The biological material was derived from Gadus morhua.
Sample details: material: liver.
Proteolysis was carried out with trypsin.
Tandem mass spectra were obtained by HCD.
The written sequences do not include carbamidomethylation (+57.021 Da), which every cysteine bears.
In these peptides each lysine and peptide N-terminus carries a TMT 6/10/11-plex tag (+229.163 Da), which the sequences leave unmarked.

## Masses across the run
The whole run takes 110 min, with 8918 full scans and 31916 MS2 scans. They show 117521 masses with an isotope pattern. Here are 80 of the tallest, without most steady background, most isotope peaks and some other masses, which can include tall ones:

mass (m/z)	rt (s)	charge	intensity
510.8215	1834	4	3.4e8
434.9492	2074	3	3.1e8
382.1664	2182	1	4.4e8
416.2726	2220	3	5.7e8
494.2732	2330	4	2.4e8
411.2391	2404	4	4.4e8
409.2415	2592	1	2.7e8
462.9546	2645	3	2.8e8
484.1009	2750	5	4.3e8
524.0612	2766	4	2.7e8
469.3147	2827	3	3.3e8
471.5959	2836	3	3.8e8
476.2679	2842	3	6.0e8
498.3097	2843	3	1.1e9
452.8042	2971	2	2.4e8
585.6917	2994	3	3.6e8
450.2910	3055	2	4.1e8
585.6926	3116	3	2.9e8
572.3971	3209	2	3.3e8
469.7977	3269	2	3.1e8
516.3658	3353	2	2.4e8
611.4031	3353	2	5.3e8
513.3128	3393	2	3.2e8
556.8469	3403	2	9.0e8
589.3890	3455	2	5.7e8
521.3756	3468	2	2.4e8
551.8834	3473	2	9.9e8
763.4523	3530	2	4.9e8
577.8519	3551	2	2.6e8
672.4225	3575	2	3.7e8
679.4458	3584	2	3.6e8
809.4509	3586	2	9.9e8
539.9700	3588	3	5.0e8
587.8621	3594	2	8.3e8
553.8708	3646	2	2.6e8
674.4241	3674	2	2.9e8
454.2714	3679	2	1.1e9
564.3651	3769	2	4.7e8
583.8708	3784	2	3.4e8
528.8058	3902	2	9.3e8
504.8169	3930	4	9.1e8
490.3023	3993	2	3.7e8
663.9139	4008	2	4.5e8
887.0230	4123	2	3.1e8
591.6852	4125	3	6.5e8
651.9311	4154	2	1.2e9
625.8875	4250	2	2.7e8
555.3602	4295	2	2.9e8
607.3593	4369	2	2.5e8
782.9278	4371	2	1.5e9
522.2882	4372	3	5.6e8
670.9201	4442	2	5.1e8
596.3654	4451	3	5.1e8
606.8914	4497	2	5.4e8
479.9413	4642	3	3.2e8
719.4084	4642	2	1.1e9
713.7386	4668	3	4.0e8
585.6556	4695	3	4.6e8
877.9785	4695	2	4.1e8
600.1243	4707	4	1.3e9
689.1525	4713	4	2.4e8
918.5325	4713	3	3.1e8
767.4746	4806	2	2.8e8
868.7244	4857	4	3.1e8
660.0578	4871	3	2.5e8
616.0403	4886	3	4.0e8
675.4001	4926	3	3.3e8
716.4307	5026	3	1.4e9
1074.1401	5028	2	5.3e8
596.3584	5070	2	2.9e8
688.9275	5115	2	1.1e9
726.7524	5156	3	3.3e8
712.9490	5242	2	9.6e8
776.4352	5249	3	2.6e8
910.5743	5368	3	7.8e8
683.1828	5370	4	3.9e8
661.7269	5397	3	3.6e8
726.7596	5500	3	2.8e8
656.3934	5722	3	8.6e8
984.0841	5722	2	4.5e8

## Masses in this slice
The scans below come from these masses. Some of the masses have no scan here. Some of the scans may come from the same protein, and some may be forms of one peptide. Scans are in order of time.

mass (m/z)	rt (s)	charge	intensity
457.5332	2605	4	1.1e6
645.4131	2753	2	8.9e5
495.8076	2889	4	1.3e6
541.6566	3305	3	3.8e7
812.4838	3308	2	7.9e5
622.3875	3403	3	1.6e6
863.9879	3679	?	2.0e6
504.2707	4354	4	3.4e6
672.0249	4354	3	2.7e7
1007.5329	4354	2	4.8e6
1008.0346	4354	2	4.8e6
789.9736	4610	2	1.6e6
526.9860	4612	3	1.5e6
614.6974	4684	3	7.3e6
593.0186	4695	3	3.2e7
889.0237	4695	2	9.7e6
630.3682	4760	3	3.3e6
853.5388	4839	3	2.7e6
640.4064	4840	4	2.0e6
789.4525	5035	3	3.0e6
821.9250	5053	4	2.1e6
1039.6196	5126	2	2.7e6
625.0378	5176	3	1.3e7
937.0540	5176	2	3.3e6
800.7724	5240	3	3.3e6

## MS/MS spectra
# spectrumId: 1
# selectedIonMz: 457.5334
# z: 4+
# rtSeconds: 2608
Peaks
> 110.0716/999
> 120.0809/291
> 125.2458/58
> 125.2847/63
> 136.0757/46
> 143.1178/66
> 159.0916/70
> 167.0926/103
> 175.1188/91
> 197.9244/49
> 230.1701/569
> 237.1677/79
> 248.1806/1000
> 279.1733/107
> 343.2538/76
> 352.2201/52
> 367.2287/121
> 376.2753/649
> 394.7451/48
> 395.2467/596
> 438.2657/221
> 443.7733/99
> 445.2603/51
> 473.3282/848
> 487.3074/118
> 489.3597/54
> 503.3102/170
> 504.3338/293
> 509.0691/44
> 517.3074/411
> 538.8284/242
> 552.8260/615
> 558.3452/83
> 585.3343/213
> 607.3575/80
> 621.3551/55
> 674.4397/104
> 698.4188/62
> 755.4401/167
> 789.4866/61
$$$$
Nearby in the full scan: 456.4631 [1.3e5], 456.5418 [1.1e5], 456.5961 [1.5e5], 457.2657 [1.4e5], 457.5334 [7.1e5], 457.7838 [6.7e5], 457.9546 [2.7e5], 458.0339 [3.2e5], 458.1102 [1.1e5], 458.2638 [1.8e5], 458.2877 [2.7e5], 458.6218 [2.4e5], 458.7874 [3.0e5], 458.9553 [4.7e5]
Ions assigned: y1 +K at 376.2753, y2 +P at 473.3282, y2++ at 237.1677, b3 +SKD at 789.4866, b3++ at 395.2467, b4++ +P at 443.7733, b5++ +F at 517.3074, b6++ +A at 552.8260, b7++ +H at 621.3551, imm. H at 110.0716, imm. F at 120.0809, intact tag at 230.1701
Suggested sequence: SKDPFAHLPK (confidence 0.99)

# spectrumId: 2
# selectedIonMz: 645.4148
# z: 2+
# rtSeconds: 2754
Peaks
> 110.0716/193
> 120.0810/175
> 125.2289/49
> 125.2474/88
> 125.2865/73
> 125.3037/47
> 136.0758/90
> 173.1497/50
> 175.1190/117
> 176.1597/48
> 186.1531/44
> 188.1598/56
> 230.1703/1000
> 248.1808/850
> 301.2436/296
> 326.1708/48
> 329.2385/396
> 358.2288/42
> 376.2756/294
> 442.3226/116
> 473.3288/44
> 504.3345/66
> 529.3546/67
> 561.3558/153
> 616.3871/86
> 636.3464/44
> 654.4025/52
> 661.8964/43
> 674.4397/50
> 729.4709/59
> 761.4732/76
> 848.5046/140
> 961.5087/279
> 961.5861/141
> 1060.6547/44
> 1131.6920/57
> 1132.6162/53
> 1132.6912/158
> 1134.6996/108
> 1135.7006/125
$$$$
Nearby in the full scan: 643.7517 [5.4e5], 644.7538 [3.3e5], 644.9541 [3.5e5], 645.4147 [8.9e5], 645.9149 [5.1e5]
Ions assigned: y1 +K at 376.2756, y2 +Q at 504.3345, y3 +G at 561.3558, y4 +I at 674.4397, y5 +S at 761.4732, y6 +S at 848.5046, y7 +I at 961.5861, b1 +V at 329.2385, b2 +I at 442.3226, b3 +S at 529.3546, b4 +S at 616.3871, b5 +I at 729.4709, a1 at 301.2436, intact tag at 230.1703
Suggested sequence: VISSIGQK (confidence 0.99)

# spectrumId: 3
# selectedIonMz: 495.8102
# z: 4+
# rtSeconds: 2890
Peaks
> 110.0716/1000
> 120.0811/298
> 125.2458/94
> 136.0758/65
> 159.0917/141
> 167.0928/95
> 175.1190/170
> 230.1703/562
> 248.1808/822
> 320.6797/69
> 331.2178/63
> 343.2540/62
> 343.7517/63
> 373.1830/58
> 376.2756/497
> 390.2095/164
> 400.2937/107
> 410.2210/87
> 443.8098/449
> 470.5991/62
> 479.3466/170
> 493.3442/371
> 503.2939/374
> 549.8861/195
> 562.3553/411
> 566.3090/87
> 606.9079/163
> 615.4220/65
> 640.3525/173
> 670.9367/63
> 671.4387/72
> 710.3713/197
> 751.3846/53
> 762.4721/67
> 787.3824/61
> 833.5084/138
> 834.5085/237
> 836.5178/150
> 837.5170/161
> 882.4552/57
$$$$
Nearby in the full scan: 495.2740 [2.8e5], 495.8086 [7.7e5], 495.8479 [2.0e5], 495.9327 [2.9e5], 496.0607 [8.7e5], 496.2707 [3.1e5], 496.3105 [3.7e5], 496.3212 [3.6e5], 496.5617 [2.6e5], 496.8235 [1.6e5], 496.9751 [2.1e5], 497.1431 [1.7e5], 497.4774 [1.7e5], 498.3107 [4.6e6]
Ions assigned: y1 +R at 175.1190, y3 +NT at 390.2095, y4 +L at 503.2939, y5 +H at 640.3525, y5++ at 320.6797, y7 +NQ at 882.4552, b2++ +KV at 343.7517, b3++ +L at 400.2937, b4++ +S at 443.8098, b5++ +V at 493.3442, b6++ +L at 549.8861, b7++ +N at 606.9079, b8++ +Q at 670.9367, y3-NH3 at 373.1830, y6-NH3 at 751.3846, imm. H at 110.0716, intact tag at 230.1703, b8++ iso1 at 671.4387
Suggested sequence: KVLSVLNQHLNTR (confidence 0.99)

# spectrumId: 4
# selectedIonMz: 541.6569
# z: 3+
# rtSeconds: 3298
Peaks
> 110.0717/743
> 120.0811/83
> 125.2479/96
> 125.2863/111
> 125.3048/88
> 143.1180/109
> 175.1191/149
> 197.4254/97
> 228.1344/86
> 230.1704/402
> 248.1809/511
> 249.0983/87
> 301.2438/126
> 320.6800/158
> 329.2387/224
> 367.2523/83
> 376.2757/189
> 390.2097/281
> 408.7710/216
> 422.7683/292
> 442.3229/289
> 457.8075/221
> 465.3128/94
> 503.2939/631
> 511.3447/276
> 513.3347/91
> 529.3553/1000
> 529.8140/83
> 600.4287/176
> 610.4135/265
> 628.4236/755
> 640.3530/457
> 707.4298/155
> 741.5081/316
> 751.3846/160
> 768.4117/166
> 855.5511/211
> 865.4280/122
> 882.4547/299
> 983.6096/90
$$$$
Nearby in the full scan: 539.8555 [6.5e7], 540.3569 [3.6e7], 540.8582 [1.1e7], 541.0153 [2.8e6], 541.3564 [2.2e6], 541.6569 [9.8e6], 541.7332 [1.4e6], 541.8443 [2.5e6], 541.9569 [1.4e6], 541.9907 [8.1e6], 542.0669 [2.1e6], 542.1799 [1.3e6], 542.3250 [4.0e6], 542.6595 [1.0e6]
Relative to scan 3, this peptide measures about 357.26 Da lighter. Shared peaks include that scan's y1, y3, y4, y5, y5++ and y7.
Ions assigned: y1 +R at 175.1191, y3 +NT at 390.2097, y4 +L at 503.2939, y5 +H at 640.3530, y5++ at 320.6800, y6 +Q at 768.4117, y7 +N at 882.4547, b1 +V at 329.2387, b2 +L at 442.3229, b3 +S at 529.3553, b4 +V at 628.4236, b5 +L at 741.5081, b6 +N at 855.5511, b7 +Q at 983.6096, y6-NH3 at 751.3846, y7-NH3 at 865.4280, b3-H2O at 511.3447, b4-H2O at 610.4135, a1 at 301.2438, a4 at 600.4287, internal LN at 228.1344, imm. H at 110.0717, intact tag at 230.1704
Suggested sequence: VLSVLNQHLNTR (confidence 0.99)

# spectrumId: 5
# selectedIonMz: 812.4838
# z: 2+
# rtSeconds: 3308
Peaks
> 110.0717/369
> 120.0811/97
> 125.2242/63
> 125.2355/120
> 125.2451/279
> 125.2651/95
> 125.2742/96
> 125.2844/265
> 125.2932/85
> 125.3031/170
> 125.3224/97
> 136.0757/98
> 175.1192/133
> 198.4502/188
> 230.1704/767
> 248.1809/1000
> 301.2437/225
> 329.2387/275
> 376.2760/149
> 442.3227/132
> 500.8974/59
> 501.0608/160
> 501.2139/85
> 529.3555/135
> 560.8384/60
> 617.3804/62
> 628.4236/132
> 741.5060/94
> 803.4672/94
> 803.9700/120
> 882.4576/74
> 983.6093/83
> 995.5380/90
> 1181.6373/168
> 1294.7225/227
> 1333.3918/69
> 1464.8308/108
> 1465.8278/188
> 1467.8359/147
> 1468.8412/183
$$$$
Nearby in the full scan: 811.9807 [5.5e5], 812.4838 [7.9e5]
Ions assigned: y1 +R at 175.1192, y7 at 882.4576, y8 +L at 995.5380, y10 +SV at 1181.6373, y11 +L at 1294.7225, b1 +V at 329.2387, b2 +L at 442.3227, b3 +S at 529.3555, b4 +V at 628.4236, b5 +L at 741.5060, b7 +NQ at 983.6093, b8++ +H at 560.8384, b9++ +L at 617.3804, a1 at 301.2437, prec-NH3++ at 803.4672, imm. H at 110.0717, intact tag at 230.1704, prec-NH3++ iso1 at 803.9700
Suggested sequence: VLSVLNQHLNTR as its M+1 isotope (confidence 0.99)

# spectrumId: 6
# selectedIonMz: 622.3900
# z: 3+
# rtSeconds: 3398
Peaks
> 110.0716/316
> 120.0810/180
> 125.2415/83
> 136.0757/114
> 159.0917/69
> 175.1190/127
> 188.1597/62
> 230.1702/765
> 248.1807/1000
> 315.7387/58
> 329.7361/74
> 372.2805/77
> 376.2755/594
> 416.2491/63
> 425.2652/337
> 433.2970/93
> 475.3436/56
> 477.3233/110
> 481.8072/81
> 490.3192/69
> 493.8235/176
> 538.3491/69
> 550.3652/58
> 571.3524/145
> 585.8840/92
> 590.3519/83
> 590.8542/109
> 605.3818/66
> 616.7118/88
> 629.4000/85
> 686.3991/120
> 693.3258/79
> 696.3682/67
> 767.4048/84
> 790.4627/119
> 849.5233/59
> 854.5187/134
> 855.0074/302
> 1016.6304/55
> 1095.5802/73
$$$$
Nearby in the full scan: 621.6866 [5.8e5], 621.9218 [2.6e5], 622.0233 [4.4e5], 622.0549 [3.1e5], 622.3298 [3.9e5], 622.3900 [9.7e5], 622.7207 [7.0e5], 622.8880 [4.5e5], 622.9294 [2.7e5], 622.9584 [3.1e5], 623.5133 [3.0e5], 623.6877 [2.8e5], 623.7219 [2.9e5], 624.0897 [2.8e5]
Ions assigned: y1 +K at 376.2755, y2 +T at 477.3233, y3 +Q at 605.3818, y5 +GQ at 790.4627, y7 +LL at 1016.6304, b3 +FKD at 849.5233, b3++ at 425.2652, b4++ +L at 481.8072, b5++ +L at 538.3491, b8-NH3++ at 686.3991, prec-NH3+++ at 616.7118, imm. F at 120.0810, intact tag at 230.1702
Suggested sequence: FKDLLGQQTK (confidence 0.80)

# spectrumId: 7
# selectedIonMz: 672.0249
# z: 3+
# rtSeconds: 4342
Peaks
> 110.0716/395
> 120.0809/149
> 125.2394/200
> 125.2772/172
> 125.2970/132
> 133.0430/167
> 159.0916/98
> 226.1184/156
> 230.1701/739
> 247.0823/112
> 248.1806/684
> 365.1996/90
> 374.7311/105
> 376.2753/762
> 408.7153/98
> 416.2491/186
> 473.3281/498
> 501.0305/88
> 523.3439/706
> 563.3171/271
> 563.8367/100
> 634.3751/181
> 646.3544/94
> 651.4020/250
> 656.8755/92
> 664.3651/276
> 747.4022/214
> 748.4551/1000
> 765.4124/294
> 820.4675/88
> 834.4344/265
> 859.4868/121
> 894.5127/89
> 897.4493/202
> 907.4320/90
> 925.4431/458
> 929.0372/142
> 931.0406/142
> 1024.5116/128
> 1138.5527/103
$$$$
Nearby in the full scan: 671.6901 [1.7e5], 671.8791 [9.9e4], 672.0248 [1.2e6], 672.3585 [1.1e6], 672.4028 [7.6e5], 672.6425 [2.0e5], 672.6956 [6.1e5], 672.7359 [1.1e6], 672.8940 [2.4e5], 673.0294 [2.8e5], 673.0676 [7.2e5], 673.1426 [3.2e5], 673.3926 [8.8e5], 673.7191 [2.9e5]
Ions assigned: y1 +K at 376.2753, y2 +F at 523.3439, y3 +Q at 651.4020, y4 +P at 748.4551, y4++ at 374.7311, b1 +W at 416.2491, b2 +F at 563.3171, b3 +T at 664.3651, b4 +T at 765.4124, b5 +C at 925.4431, b6 +V at 1024.5116, b7 +N at 1138.5527, y3-NH3 at 634.3751, y5-NH3 at 859.4868, b3-H2O at 646.3544, b4-H2O at 747.4022, b5-H2O at 907.4320, a5 at 897.4493, internal QP at 226.1184, imm. F at 120.0809, imm. C(cam) at 133.0430, imm. W at 159.0916, intact tag at 230.1701
Suggested sequence: WFTTCVNQPQFK (confidence 0.99)

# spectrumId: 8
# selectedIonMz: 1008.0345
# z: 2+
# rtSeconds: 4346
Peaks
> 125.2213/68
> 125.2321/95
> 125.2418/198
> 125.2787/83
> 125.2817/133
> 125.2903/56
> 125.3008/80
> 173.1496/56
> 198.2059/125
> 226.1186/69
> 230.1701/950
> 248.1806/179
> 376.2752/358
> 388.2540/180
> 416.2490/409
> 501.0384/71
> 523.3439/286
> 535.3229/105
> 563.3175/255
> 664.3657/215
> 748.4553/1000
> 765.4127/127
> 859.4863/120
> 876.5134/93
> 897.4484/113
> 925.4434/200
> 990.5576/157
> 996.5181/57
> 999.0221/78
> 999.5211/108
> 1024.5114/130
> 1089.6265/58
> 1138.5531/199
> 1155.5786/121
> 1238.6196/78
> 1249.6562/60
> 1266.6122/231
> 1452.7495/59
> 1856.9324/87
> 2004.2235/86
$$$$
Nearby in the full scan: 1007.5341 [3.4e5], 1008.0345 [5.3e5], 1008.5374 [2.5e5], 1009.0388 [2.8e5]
Ions assigned: y1 +K at 376.2752, y2 +F at 523.3439, y4 +PQ at 748.4553, y5 +Q at 876.5134, y6 +N at 990.5576, y7 +V at 1089.6265, y8 +C at 1249.6562, b1 +W at 416.2490, b2 +F at 563.3175, b3 +T at 664.3657, b4 +T at 765.4127, b5 +C at 925.4434, b6 +V at 1024.5114, b7 +N at 1138.5531, b8 +Q at 1266.6122, y5-NH3 at 859.4863, a1 at 388.2540, a2 at 535.3229, a5 at 897.4484, a6 at 996.5181, a8 at 1238.6196, prec-NH3++ at 999.0221, internal QP at 226.1186, intact tag at 230.1701, prec-NH3++ iso1 at 999.5211
Suggested sequence: WFTTCVNQPQFK as its M+1 isotope (confidence 0.99)

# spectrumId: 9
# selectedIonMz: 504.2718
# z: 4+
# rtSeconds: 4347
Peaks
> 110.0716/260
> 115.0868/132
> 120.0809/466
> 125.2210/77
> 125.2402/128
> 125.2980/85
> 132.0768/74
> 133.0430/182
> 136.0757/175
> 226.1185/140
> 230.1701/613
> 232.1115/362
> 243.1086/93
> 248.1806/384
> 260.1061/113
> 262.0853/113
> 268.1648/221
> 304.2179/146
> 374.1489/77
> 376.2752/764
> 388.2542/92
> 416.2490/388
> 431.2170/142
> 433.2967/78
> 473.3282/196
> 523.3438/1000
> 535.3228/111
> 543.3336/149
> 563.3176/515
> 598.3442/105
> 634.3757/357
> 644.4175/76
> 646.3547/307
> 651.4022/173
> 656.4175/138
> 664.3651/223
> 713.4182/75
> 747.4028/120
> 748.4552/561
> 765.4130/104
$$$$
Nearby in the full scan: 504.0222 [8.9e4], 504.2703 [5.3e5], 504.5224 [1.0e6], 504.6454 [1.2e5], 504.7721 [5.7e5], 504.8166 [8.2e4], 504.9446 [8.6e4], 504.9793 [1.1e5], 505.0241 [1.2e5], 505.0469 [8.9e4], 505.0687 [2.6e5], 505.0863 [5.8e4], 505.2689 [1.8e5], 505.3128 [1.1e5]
The same neutral mass as scan 7, at another charge and at about the same time. Shared peaks include scan 7's b1, b2, b3, b4, y1, y2, y3 and y4.
Ions assigned: y1 +K at 376.2752, y2 +F at 523.3438, y3 +Q at 651.4022, y4 +P at 748.4552, b1 +W at 416.2490, b2 +F at 563.3176, b3 +T at 664.3651, b4 +T at 765.4130, y3-NH3 at 634.3757, b3-H2O at 646.3547, b4-H2O at 747.4028, a1 at 388.2542, a2 at 535.3228, internal QP at 226.1185, internal CV-CO at 232.1115, internal NQ at 243.1086, internal CV at 260.1061, internal TC at 262.0853, internal CVN at 374.1489, imm. F at 120.0809, imm. C(cam) at 133.0430, intact tag at 230.1701
Suggested sequence: WFTTCVNQPQFK (confidence 0.99)

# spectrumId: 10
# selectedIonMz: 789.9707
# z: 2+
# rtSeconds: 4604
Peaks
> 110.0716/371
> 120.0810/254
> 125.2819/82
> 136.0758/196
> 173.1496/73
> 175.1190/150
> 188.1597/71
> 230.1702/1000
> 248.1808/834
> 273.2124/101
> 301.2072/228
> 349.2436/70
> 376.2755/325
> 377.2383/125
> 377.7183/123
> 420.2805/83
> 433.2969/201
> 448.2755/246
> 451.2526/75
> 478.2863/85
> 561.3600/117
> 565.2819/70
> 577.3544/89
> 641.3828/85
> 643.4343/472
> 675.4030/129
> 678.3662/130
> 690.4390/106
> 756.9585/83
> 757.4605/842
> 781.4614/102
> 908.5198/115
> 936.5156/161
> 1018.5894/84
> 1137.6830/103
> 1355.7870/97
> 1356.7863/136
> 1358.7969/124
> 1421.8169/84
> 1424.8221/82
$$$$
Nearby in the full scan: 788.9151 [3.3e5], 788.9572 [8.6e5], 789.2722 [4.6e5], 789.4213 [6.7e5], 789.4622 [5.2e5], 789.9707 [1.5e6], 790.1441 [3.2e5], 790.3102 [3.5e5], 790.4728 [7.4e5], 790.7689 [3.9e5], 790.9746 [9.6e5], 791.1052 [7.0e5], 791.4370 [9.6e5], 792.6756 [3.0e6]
Ions assigned: y1 +K at 376.2755, y2 +G at 433.2969, y4 +PL at 643.4343, y7 +NNF at 1018.5894, b1 +A at 301.2072, b2 +F at 448.2755, b3 +L at 561.3600, b4 +N at 675.4030, b6 +NF at 936.5156, a1 at 273.2124, a2 at 420.2805, a6 at 908.5198, prec-NH3++ at 781.4614, imm. F at 120.0810, intact tag at 230.1702
Suggested sequence: AFLNNFPLGK (confidence 0.99)

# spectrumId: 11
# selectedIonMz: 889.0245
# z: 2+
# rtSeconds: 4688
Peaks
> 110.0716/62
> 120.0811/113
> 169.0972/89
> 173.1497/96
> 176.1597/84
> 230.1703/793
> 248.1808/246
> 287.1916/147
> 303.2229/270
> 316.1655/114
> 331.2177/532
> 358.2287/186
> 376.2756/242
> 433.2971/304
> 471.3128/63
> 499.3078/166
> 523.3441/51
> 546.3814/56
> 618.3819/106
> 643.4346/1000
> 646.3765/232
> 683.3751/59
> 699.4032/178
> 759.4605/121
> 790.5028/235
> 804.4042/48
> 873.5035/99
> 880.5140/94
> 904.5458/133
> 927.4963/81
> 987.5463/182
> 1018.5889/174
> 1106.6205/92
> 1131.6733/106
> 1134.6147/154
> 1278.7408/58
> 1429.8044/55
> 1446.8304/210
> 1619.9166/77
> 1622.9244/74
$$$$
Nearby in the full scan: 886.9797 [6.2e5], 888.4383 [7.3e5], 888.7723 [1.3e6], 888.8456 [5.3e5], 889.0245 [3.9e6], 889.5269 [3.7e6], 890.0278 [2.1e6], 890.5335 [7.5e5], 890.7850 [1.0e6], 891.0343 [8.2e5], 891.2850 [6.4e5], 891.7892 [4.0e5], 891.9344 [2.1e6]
Relative to scan 10, this peptide measures about 198.11 Da heavier. Shared peaks include that scan's y1, y2, y4 and y7. Shifted by that mass: scan 10's b1 to 499.3078 (b3 here), b2 to 646.3765 (b4 here), b3 to 759.4605 (b5 here), b4 to 873.5035 (b6 here), b6 to 1134.6147 (b8 here).
Ions assigned: y1 +K at 376.2756, y2 +G at 433.2971, y3 +L at 546.3814, y4 +P at 643.4346, y5 +F at 790.5028, y6 +N at 904.5458, y7 +N at 1018.5889, y8 +L at 1131.6733, y9 +F at 1278.7408, y11 +PA at 1446.8304, b1 +T at 331.2177, b3 +PA at 499.3078, b4 +F at 646.3765, b5 +L at 759.4605, b6 +N at 873.5035, b7 +N at 987.5463, b8 +F at 1134.6147, y11-NH3 at 1429.8044, a1 at 303.2229, a3 at 471.3128, a4 at 618.3819, a8 at 1106.6205, prec-NH3++ at 880.5140, internal PA at 169.0972, internal PAF at 316.1655, imm. F at 120.0811, intact tag at 230.1703
Suggested sequence: TPAFLNNFPLGK (confidence 0.99)

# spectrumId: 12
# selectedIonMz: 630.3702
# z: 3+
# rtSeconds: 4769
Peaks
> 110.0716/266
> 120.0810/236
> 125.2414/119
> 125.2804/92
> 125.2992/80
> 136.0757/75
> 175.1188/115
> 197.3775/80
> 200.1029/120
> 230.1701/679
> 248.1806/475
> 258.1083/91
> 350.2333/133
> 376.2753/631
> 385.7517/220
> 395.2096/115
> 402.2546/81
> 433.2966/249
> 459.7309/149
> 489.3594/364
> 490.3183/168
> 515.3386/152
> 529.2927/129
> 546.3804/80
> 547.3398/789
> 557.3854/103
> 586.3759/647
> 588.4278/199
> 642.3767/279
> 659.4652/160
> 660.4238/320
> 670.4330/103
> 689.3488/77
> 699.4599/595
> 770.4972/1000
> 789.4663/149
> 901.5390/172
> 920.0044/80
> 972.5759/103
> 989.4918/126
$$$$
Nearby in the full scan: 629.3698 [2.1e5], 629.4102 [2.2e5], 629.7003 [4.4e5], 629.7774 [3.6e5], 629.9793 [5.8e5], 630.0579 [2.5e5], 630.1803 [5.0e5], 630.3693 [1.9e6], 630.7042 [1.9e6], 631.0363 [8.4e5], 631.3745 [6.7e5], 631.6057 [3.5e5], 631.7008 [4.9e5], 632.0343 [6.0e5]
Ions assigned: y1 +K at 376.2753, y2 +L at 489.3594, y3 +V at 588.4278, y4 +A at 659.4652, b3 +QGN at 529.2927, b4 +L at 642.3767, b7 +M(ox)EA at 989.4918, y5-NH3 at 770.4972, y5-NH3++ at 385.7517, intact tag at 230.1701
Suggested sequence: QGNLM(ox)EALQAVLK (confidence 0.99)

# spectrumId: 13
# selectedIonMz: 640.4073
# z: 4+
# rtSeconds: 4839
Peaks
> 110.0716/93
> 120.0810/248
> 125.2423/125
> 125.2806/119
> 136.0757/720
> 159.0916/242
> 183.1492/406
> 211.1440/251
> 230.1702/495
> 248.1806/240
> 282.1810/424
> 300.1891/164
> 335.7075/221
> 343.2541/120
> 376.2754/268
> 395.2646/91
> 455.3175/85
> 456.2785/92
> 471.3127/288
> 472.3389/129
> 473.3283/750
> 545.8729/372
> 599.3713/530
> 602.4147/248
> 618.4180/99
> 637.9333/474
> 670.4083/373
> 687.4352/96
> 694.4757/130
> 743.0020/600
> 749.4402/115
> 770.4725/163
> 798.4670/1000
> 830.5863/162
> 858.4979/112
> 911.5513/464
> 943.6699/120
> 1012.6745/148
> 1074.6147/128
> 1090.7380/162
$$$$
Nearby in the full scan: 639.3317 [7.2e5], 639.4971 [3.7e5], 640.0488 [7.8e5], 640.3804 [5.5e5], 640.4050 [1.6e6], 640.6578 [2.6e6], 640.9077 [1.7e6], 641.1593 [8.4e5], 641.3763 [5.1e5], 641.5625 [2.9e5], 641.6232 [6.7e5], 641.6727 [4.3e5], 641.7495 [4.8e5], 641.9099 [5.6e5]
Ions assigned: y1 +K at 376.2754, y2 +P at 473.3283, y3 +K at 830.5863, y4 +I at 943.6699, y4++ at 472.3389, y5 +F at 1090.7380, y5++ at 545.8729, y6++ +I at 602.4147, y7++ +A at 637.9333, y8++ +I at 694.4757, y9++ +P at 743.0020, b1 +L at 343.2541, b2 +Q at 471.3127, b3 +Q at 599.3713, b4 +A at 670.4083, b5 +Q at 798.4670, b6 +L at 911.5513, b7 +Y at 1074.6147, y2-H2O at 455.3175, a5 at 770.4725, internal PI-CO at 183.1492, internal PI at 211.1440, internal PIA at 282.1810, internal PIAI at 395.2646, internal FIK at 618.4180, imm. F at 120.0810, imm. Y at 136.0757, intact tag at 230.1702
Suggested sequence: LQQAQLYPIAIFIKPK (confidence 0.99)

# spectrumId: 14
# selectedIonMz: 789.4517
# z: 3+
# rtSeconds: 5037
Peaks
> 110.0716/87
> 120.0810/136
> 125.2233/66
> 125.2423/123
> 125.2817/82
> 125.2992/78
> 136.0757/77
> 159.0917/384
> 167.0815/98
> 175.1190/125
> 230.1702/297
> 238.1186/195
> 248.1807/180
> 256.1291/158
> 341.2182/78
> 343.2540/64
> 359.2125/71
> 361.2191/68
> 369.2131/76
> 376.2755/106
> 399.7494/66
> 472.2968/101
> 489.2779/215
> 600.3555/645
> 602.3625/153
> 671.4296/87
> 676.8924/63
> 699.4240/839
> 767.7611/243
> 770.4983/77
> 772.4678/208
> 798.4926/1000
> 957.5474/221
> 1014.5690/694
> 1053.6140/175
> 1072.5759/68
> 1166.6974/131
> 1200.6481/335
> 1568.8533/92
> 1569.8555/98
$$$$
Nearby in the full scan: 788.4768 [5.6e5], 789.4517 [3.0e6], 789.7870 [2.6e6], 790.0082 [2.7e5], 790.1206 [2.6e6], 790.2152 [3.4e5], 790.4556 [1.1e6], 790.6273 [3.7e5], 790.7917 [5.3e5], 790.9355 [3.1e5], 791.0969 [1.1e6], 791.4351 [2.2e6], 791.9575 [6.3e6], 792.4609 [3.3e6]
Ions assigned: y1 +R at 175.1190, y3 +SV at 361.2191, y5 +GA at 489.2779, y6 +L at 602.3625, y8 +GL at 772.4678, y10 +GQ at 957.5474, y11 +G at 1014.5690, y12 +W at 1200.6481, y16 at 1568.8533, b1 +E at 359.2125, b2 +L at 472.2968, b3 +Q at 600.3555, b4 +V at 699.4240, b5 +V at 798.4926, b8 +PSA at 1053.6140, b9 +L at 1166.6974, a4 at 671.4296, a5 at 770.4983, internal PSA-H2O at 238.1186, internal PSA at 256.1291, internal LQV at 341.2182, internal PSAL at 369.2131, imm. W at 159.0917, intact tag at 230.1702, y16 iso1 at 1569.8555
Suggested sequence: ELQVVPSALWGGQGLLGASVR (confidence 0.99)

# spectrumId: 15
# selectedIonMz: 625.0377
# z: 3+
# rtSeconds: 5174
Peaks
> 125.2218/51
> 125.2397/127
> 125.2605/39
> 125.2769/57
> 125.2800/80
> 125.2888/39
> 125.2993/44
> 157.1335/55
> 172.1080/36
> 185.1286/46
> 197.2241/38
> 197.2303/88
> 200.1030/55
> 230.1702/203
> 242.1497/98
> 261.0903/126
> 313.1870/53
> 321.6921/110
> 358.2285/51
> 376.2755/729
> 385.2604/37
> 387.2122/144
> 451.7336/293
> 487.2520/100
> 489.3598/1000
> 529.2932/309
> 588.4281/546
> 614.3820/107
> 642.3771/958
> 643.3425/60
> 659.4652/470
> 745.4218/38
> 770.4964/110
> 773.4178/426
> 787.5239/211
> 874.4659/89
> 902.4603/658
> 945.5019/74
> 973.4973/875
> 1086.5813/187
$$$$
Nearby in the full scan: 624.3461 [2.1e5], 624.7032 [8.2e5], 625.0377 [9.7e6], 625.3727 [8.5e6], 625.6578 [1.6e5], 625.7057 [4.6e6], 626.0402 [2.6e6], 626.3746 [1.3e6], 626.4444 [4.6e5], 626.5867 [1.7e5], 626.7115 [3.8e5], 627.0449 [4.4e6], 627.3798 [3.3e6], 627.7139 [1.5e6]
Relative to scan 12, this peptide measures about 16.00 Da lighter. Recurring here: that scan's b3, b4, y1, y2, y3 and y4. Shifted by that mass: that scan's b7 to 973.4973.
Ions assigned: y1 +K at 376.2755, y2 +L at 489.3598, y3 +V at 588.4281, y4 +A at 659.4652, y5 +Q at 787.5239, b1 +Q at 358.2285, b3 +GN at 529.2932, b4 +L at 642.3771, b5 +M at 773.4178, b6 +E at 902.4603, b7 +A at 973.4973, b8 +L at 1086.5813, y5-NH3 at 770.4964, a4 at 614.3820, a5 at 745.4218, a6 at 874.4659, a7 at 945.5019, internal AL-CO at 157.1335, internal QA-CO at 172.1080, internal AL at 185.1286, internal QA at 200.1030, internal LQ at 242.1497, internal ME at 261.0903, internal ALQ at 313.1870, intact tag at 230.1702
Suggested sequence: QGNLMEALQAVLK (confidence 0.99)

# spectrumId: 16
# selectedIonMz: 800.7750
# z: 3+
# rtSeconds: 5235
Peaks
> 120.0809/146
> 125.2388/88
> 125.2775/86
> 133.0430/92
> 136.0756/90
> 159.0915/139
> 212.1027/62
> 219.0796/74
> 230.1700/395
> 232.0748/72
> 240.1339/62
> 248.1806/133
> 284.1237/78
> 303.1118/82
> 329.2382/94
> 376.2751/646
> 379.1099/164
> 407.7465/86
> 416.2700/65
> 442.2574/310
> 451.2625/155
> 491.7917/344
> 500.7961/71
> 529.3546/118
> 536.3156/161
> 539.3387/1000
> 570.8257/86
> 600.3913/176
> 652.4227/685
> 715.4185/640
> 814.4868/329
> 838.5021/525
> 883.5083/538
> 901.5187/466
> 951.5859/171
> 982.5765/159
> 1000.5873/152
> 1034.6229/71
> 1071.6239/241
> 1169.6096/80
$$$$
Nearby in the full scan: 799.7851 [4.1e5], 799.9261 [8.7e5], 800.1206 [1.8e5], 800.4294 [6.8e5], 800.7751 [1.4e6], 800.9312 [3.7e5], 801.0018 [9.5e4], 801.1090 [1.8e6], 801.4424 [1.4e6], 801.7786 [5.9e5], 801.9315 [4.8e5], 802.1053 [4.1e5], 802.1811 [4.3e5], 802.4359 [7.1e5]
Ions assigned: y1 +K at 376.2751, y2 +Y at 539.3387, y3 +L at 652.4227, y4 +W at 838.5021, y5 +L at 951.5859, b1 +V at 329.2382, b2 +S at 416.2700, b3 +L at 529.3546, b4 +A at 600.3913, b5 +D at 715.4185, b6 +V at 814.4868, b7 +S at 901.5187, b8 +V at 1000.5873, b9 +A at 1071.6239, y6-CH4SO at 1034.6229, b7-H2O at 883.5083, b8-H2O at 982.5765, internal AM(ox) at 219.0796, internal AC at 232.0748, internal ACA at 303.1118, internal CAM(ox) at 379.1099, imm. C(cam) at 133.0430, imm. Y at 136.0756, imm. W at 159.0915, intact tag at 230.1700
Suggested sequence: VSLADVSVACAM(ox)LWLYK (confidence 0.99)

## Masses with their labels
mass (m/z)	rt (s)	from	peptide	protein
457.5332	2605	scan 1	SKDPFAHLPK	polr2g
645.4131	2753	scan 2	VISSIGQK	a variant or close relative of ywhaba
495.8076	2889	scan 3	KVLSVLNQHLNTR	polr2g
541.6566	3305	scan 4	VLSVLNQHLNTR	polr2g
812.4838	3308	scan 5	VLSVLNQHLNTR as its M+1 isotope	polr2g
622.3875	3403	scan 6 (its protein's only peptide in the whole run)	FKDLLGQQTK (uncertain)	Casein kinase II subunit alpha'-like (A0A8C5A1I4), if the peptide is right (rests on one peptide)
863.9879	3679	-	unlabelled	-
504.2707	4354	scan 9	WFTTCVNQPQFK	polr2g
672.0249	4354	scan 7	WFTTCVNQPQFK	polr2g
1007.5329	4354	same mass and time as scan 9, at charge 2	WFTTCVNQPQFK	polr2g
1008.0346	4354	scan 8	WFTTCVNQPQFK as its M+1 isotope	polr2g
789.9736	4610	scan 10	AFLNNFPLGK	polr2g
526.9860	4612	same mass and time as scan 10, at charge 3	AFLNNFPLGK	polr2g
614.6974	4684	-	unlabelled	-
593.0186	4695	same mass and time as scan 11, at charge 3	TPAFLNNFPLGK	polr2g
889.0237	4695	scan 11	TPAFLNNFPLGK	polr2g
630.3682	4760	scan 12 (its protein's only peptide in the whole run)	QGNLM(ox)EALQAVLK	arpc5b (rests on one peptide)
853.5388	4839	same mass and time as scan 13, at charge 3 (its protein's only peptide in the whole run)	LQQAQLYPIAIFIKPK	DLG3 (rests on one peptide)
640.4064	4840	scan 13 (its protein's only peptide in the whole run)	LQQAQLYPIAIFIKPK	DLG3 (rests on one peptide)
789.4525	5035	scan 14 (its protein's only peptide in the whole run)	ELQVVPSALWGGQGLLGASVR	GORASP1 (rests on one peptide)
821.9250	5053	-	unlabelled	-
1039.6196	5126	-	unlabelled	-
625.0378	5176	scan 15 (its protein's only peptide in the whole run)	QGNLMEALQAVLK	arpc5b (rests on one peptide)
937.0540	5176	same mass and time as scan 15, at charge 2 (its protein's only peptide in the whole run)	QGNLMEALQAVLK	arpc5b (rests on one peptide)
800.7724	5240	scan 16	VSLADVSVACAM(ox)LWLYK	polr2g

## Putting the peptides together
- Scans 1, 3, 4, 5, 7, 8, 9, 10, 11 and 16: 7 peptides of DNA-directed RNA polymerase II subunit RPB7 (polr2g, A0A8C5ABV3). These scans cover residues 199-210, 290-302, 310-326, 343-354 and 430-439 of its 591 residues.